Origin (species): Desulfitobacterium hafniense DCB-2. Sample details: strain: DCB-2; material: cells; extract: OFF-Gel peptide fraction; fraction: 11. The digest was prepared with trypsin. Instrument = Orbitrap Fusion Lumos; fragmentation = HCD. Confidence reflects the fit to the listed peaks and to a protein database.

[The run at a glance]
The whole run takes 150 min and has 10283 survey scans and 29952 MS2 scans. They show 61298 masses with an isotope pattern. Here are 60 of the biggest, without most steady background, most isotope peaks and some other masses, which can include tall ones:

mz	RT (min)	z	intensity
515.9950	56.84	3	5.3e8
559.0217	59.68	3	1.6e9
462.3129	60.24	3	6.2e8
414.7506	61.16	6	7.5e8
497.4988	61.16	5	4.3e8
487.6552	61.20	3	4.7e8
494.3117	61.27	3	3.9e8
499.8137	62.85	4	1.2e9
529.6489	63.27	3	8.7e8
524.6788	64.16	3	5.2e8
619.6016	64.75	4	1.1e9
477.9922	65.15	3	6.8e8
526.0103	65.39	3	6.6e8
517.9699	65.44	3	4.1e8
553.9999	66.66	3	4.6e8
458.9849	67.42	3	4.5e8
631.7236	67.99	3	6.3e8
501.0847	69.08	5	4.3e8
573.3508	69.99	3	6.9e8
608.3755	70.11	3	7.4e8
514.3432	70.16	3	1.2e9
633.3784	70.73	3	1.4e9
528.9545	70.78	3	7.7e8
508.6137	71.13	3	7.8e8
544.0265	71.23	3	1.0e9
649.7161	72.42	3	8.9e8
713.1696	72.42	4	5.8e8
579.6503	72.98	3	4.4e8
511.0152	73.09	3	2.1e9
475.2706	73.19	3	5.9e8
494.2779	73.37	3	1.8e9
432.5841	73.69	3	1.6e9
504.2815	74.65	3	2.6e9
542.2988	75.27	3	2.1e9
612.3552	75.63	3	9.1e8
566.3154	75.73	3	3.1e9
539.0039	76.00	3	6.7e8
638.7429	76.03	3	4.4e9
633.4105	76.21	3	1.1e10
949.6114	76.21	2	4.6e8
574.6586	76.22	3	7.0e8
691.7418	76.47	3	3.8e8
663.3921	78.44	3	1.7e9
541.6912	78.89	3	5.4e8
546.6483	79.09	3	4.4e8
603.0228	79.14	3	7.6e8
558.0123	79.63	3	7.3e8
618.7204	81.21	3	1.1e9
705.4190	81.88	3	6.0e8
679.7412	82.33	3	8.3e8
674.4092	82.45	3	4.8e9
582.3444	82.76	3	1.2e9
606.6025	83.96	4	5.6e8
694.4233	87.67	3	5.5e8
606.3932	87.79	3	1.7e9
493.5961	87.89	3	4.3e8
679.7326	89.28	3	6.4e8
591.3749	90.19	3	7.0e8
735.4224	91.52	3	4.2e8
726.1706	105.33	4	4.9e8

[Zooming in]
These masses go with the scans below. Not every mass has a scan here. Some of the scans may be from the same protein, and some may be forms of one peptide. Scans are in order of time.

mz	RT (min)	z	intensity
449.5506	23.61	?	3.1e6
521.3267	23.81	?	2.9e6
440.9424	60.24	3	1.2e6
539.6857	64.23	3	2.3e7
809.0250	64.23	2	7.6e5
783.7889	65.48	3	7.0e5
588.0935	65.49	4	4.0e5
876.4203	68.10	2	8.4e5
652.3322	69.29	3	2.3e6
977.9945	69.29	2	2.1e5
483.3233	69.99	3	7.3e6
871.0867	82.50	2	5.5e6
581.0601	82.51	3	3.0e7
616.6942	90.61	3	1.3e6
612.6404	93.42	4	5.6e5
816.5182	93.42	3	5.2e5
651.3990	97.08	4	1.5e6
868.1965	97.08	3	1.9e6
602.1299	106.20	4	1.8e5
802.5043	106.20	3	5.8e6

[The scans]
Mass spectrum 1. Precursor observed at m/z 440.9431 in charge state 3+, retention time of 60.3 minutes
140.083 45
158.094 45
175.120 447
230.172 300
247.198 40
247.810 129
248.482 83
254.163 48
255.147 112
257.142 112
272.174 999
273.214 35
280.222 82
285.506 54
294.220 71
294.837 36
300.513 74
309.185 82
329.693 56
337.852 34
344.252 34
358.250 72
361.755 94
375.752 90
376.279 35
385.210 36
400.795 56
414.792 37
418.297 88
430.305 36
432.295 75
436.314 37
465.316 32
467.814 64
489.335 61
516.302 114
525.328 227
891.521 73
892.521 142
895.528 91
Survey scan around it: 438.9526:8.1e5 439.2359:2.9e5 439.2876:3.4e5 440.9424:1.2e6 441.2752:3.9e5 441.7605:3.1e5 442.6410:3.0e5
Matched peaks:
ion	m/z
y1	175.120
y2	272.174
b1++	294.220
b2++	375.752
b3++	432.295
b4++	467.814
b5++	525.328
y1-NH3	158.094
y2-H2O	254.163
y2-NH3	255.147
intact tag	230.172
Possible sequences:
- (+229.16)-K(+229.16)YIADPR 90%

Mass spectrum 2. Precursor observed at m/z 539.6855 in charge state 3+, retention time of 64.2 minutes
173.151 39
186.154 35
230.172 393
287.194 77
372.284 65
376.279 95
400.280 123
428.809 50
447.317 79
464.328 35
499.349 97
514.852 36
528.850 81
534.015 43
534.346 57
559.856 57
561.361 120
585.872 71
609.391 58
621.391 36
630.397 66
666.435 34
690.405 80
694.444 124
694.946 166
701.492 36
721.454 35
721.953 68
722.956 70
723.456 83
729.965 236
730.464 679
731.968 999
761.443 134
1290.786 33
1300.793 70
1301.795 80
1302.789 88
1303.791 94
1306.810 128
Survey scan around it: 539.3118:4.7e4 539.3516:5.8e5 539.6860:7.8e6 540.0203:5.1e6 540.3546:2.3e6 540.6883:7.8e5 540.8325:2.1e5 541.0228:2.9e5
Matched peaks:
ion	m/z
y1	376.279
y2	447.317
y3	561.361
y4	690.405
y5	761.443
y6++	559.856
y7++	609.391
b1	287.194
b2	400.280
b3	499.349
b4++	428.809
b5++	464.328
b6++	528.850
b7++	585.872
b8++	621.391
a2	372.284
parent-NH3+++	534.015
intact tag	230.172
parent-NH3+++ M+1	534.346
Possible sequences:
- (+229.16)-GLVK(+229.16)AENAK(+229.16) 99%

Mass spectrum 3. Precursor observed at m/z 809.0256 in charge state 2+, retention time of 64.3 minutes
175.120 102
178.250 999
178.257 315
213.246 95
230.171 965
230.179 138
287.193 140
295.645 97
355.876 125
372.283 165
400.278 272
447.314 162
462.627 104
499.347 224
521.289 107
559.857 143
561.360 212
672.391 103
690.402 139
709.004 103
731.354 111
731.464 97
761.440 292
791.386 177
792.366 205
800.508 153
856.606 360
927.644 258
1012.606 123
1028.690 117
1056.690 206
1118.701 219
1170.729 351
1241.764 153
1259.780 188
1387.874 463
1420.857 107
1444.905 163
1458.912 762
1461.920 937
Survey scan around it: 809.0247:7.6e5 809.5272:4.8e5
The same neutral mass as scan 2, at another charge and at about the same time. Recurring here: scan 2's b1, b2, b3, y2, y3, y4, y5 and y6++.
Matched peaks:
ion	m/z
y2	447.314
y3	561.360
y4	690.402
y5	761.440
y6	1118.701
y6++	559.857
b1	287.193
b2	400.278
b3	499.347
b4	856.606
b5	927.644
b6	1056.690
b7	1170.729
b8	1241.764
y4-H2O	672.391
a2	372.283
a6	1028.690
parent-NH3++	800.508
intact tag	230.171
Possible sequences:
- (+229.16)-GLVK(+229.16)AENAK(+229.16) 99%

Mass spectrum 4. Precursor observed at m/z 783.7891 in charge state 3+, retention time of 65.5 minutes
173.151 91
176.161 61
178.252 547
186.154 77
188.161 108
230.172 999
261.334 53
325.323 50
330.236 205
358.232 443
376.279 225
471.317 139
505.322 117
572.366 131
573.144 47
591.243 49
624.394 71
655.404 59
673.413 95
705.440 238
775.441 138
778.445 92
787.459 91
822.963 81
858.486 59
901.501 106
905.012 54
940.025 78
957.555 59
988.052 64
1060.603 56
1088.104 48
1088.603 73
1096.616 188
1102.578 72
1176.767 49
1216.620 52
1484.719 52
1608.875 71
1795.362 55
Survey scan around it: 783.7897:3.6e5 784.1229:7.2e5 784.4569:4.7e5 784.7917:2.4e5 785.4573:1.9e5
Matched peaks:
ion	m/z
y1	376.279
y2	505.322
y4	705.440
y7++	624.394
y13++	940.025
b1	358.232
b2	471.317
b3	572.366
b4	673.413
b5	787.459
b6	901.501
b8	1102.578
b9	1216.620
b11++	822.963
y14-NH3++	988.052
b4-H2O	655.404
a1	330.236
intact tag	230.172
Possible sequences:
- (+229.16)-QLTTNNSNNAK(+229.16)SLEK(+229.16) 99%

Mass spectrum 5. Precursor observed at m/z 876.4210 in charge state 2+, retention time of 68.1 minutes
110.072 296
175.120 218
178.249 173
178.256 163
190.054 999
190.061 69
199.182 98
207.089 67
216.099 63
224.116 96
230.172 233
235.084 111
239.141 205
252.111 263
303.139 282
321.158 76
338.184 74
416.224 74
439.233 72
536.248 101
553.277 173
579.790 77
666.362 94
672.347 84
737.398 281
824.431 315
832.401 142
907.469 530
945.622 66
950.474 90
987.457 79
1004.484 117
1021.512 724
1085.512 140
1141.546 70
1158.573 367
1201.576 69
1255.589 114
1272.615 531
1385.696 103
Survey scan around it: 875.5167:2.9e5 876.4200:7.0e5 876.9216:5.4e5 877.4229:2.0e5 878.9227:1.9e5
Matched peaks:
ion	m/z
y1	175.120
y2	338.184
y3	439.233
y4	553.277
y5	666.362
y6	737.398
y7	824.431
y9	1085.512
b1	190.054
b2	303.139
b3	416.224
y2-NH3	321.158
y4-NH3	536.248
y8-CH4SO	907.469
y9-CH4SO	1021.512
y10-CH4SO	1158.573
y11-CH4SO	1272.615
y12-CH4SO	1385.696
b2-CH4SO	239.141
internal NT	216.099
internal NH-CO	224.116
internal NH	252.111
immonium H	110.072
Possible sequences:
- (+42.01)-M(+15.99)IINHNM(+15.99)SAINTYR 99%

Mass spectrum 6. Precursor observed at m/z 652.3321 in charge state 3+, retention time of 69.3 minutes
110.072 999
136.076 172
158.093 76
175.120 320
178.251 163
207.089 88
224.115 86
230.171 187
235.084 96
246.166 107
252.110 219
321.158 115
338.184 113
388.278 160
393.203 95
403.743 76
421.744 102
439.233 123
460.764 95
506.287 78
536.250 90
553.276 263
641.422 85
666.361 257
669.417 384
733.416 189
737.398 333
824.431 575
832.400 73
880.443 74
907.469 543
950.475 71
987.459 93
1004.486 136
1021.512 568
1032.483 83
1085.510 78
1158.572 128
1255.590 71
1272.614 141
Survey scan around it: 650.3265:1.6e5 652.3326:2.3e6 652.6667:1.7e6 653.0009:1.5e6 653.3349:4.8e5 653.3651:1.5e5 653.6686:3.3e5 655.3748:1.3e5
Relative to scan 5, the neutral mass is about 203.15 Da heavier. Recurring here: scan 5's y1, y2, y3, y4, y5, y6, y7 and y9. Shifted by that mass: scan 5's b1 to 393.203, b2 to 506.287.
Matched peaks:
ion	m/z
y1	175.120
y2	338.184
y3	439.233
y4	553.276
y5	666.361
y6	737.398
y7	824.431
y9	1085.510
b1	393.203
b2	506.287
b4	733.416
y1-NH3	158.093
y2-NH3	321.158
y4-NH3	536.250
y8-CH4SO	907.469
y9-CH4SO	1021.512
y10-CH4SO	1158.572
y11-CH4SO	1272.614
internal NH-CO	224.115
internal NH	252.110
immonium H	110.072
immonium Y	136.076
intact tag	230.171
Possible sequences:
- (+229.16)-M(+31.99)IINHNM(+15.99)SAINTYR 90%

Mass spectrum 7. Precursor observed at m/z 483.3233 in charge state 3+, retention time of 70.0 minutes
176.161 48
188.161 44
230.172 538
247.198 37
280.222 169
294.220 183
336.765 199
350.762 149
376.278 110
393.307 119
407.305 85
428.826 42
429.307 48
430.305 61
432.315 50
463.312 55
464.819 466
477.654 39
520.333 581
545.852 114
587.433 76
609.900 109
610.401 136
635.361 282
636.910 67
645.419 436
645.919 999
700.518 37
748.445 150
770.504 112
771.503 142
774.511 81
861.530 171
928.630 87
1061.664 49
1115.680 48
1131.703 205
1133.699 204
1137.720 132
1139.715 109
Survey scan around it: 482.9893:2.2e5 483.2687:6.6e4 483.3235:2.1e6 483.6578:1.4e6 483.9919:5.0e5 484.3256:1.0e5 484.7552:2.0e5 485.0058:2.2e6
Matched peaks:
ion	m/z
y1	376.278
y2	463.312
y3	520.333
y4	635.361
y5	748.445
y6	861.530
b1	587.433
b1++	294.220
b2	700.518
b2++	350.762
b3++	407.305
b4	928.630
b4++	464.819
intact tag	230.172
Possible sequences:
- (+229.16)-K(+229.16)LLDGSK(+229.16) 99%

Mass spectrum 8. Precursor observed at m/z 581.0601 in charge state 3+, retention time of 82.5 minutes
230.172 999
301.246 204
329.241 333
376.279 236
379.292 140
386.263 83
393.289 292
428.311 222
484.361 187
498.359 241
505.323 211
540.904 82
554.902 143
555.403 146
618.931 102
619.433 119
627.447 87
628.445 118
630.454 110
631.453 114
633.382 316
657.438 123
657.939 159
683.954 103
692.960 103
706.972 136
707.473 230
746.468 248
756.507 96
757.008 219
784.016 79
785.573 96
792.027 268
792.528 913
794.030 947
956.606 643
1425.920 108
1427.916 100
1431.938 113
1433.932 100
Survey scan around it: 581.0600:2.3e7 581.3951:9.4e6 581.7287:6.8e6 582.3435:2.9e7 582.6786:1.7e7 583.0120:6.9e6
Matched peaks:
ion	m/z
y1	376.279
y2	505.323
y3	633.382
y4	746.468
y6	956.606
y7++	657.438
y8++	706.972
b1	329.241
b2	428.311
b3	785.573
b3++	393.289
b5++	498.359
b6++	554.902
b7++	618.931
a1	301.246
intact tag	230.172
b6++ M+1	555.403
b7++ M+1	619.433
y7++ M+1	657.939
y8++ M+1	707.473
Possible sequences:
- (+229.16)-VVK(+229.16)PLLQEK(+229.16) 99%

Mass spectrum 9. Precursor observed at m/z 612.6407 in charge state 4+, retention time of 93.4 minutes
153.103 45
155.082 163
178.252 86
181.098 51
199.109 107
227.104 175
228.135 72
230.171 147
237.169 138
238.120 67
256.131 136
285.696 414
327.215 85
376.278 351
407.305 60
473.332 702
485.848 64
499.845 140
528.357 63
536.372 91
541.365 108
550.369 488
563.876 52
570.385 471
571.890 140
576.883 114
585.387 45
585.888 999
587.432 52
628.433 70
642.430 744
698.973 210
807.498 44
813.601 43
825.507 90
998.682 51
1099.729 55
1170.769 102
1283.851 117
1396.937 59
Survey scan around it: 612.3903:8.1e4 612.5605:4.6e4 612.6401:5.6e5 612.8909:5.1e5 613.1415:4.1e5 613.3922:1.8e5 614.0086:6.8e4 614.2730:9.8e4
Matched peaks:
ion	m/z
y1	376.278
y2	473.332
y2++	237.169
y3	570.385
y3++	285.696
y6	825.507
b1	587.432
b3	813.601
b3++	407.305
b5	998.682
b5++	499.845
b6	1099.729
b6++	550.369
b7	1170.769
b7++	585.888
b8	1283.851
b8++	642.430
b9	1396.937
b9++	698.973
y4-H2O++	327.215
y6-H2O	807.498
b6-H2O++	541.365
b7-H2O++	576.883
internal PG	155.082
internal TP-H2O	181.098
internal TP	199.109
internal PE	227.104
internal PGT-H2O	238.120
internal PGT	256.131
intact tag	230.171
Possible sequences:
- (+229.16)-K(+229.16)LIGQTALLPEPGTPPK(+229.16) 99%

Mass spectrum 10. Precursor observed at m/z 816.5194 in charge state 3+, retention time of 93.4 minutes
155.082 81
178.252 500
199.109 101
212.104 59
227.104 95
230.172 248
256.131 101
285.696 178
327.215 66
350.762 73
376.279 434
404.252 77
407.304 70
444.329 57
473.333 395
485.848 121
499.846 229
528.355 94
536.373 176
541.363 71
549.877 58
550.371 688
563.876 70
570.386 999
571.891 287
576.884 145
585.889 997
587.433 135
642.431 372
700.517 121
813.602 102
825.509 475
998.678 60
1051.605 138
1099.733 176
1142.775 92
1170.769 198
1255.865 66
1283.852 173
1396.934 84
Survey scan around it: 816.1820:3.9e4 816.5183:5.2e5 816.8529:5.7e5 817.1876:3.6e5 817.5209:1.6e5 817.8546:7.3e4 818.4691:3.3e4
Same neutral mass as scan 9, in a different charge state and at about the same time. Recurring here: that scan's b8, b8++, b9, y1, y2, y3, y3++ and y6.
Matched peaks:
ion	m/z
y1	376.279
y2	473.333
y3	570.386
y3++	285.696
y6	825.509
y8	1051.605
b1	587.433
b2	700.517
b2++	350.762
b3	813.602
b3++	407.304
b5	998.678
b5++	499.846
b6	1099.733
b6++	550.371
b7	1170.769
b7++	585.889
b8	1283.852
b8++	642.431
b9	1396.934
y4-H2O++	327.215
y6-H2O++	404.252
b6-H2O++	541.363
b7-H2O++	576.884
a7	1142.775
a8	1255.865
internal PG	155.082
internal TP	199.109
internal PE	227.104
internal PGT	256.131
intact tag	230.172
Possible sequences:
- (+229.16)-K(+229.16)LIGQTALLPEPGTPPK(+229.16) 99%

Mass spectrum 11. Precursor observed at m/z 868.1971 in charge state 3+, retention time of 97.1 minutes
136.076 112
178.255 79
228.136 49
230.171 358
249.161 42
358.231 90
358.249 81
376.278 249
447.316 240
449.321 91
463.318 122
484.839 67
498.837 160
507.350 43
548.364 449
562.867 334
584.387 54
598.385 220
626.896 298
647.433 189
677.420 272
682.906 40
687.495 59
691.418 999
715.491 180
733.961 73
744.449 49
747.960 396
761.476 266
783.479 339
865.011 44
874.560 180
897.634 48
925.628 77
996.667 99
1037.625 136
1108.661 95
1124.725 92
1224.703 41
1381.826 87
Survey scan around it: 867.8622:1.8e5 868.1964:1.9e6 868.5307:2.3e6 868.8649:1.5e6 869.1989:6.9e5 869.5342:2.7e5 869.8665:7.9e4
Matched peaks:
ion	m/z
y1	376.278
y2	447.316
y3	548.364
y4	647.433
y5	761.476
y6	874.560
y7	1037.625
y8	1108.661
b1	358.231
b2	715.491
b2++	358.249
b4	925.628
b4++	463.318
b5	996.667
b5++	498.837
b6	1124.725
b6++	562.867
b7++	598.385
b8++	626.896
b9	1381.826
b9++	691.418
b10++	747.960
b11++	783.479
b12++	865.011
y5-NH3	744.449
b9-NH3++	682.906
a2	687.495
a4	897.634
internal LN	228.136
immonium Y	136.076
intact tag	230.171
Possible sequences:
- (+229.16)-QK(+229.16)PLAQAGELAYLNVTAK(+229.16) 99%

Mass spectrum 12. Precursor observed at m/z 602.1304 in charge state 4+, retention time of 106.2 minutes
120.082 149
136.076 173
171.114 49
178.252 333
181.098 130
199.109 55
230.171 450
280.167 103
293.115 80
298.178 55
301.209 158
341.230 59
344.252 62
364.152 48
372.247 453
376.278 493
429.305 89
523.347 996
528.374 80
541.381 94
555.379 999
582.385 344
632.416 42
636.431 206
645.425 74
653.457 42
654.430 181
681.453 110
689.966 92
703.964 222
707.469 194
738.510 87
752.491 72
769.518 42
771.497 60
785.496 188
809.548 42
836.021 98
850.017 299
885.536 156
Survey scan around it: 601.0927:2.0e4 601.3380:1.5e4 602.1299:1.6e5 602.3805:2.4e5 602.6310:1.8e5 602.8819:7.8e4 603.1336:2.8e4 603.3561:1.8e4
Matched peaks:
ion	m/z
y1	376.278
y2	523.347
y3	636.431
y4	707.469
b1	301.209
b2	372.247
b4	582.385
b5	681.453
b6	752.491
b7++	555.379
b9++	654.430
b10++	703.964
b11++	785.496
b12++	850.017
b13++	885.536
b9-H2O++	645.425
a2	344.252
a5	653.457
internal VA	171.114
internal PT-H2O	181.098
internal PT	199.109
internal PTV-H2O	280.167
internal YE	293.115
internal PTV	298.178
internal YEA	364.152
internal AK(+229.16)	429.305
internal VAK(+229.16)	528.374
internal PIVAK(+229.16)	738.510
immonium F	120.082
immonium Y	136.076
intact tag	230.171
Possible sequences:
- (+229.16)-AAPIVAK(+229.16)PTVYEAIFK(+229.16) 99%

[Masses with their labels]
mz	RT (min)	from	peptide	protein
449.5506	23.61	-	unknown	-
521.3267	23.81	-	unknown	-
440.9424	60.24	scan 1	(+229.16)-K(+229.16)YIADPR	Gamma-glutamyltransferase (B8FS95)
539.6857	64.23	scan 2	(+229.16)-GLVK(+229.16)AENAK(+229.16)	Flagellin (B8FTV4)
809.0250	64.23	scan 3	(+229.16)-GLVK(+229.16)AENAK(+229.16)	Flagellin (B8FTV4)
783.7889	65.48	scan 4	(+229.16)-QLTTNNSNNAK(+229.16)SLEK(+229.16)	Flagellin (B8FTV4)
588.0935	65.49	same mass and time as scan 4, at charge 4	(+229.16)-QLTTNNSNNAK(+229.16)SLEK(+229.16)	Flagellin (B8FTV4)
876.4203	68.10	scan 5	(+42.01)-M(+15.99)IINHNM(+15.99)SAINTYR	Flagellin (B8FTV4)
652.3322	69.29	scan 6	(+229.16)-M(+31.99)IINHNM(+15.99)SAINTYR	Flagellin (B8FTV4)
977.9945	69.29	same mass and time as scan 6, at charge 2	(+229.16)-M(+31.99)IINHNM(+15.99)SAINTYR	Flagellin (B8FTV4)
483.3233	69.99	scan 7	(+229.16)-K(+229.16)LLDGSK(+229.16)	Flagellin (B8FTV4)
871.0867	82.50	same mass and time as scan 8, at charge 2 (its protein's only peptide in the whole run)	(+229.16)-VVK(+229.16)PLLQEK(+229.16)	histidine kinase (B8FY92) (rests on one peptide)
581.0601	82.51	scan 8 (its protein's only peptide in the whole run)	(+229.16)-VVK(+229.16)PLLQEK(+229.16)	histidine kinase (B8FY92) (rests on one peptide)
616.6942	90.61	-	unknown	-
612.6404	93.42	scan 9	(+229.16)-K(+229.16)LIGQTALLPEPGTPPK(+229.16)	Gamma-glutamyltransferase (B8FS95)
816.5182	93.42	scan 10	(+229.16)-K(+229.16)LIGQTALLPEPGTPPK(+229.16)	Gamma-glutamyltransferase (B8FS95)
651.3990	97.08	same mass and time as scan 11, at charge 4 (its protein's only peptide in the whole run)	(+229.16)-QK(+229.16)PLAQAGELAYLNVTAK(+229.16)	RNA binding S1 domain protein (B8FYK3) (rests on one peptide)
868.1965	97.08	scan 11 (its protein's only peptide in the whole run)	(+229.16)-QK(+229.16)PLAQAGELAYLNVTAK(+229.16)	RNA binding S1 domain protein (B8FYK3) (rests on one peptide)
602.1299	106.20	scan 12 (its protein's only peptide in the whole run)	(+229.16)-AAPIVAK(+229.16)PTVYEAIFK(+229.16)	L-lactate permease (B8FPJ2) (rests on one peptide)
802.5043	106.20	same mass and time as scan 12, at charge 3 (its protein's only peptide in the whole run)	(+229.16)-AAPIVAK(+229.16)PTVYEAIFK(+229.16)	L-lactate permease (B8FPJ2) (rests on one peptide)

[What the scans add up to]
- Scans 1, 9 and 10: 2 peptides of Gamma-glutamyltransferase (Dhaf_3867, B8FS95). These scans cover residues 310-316 and 336-352 of its 535 residues.
- Scans 2, 3, 4, 5, 6 and 7: 4 peptides of Flagellin (Dhaf_4189, B8FTV4). These scans cover residues 1-29, 134-140 and 142-150 of its 385 residues.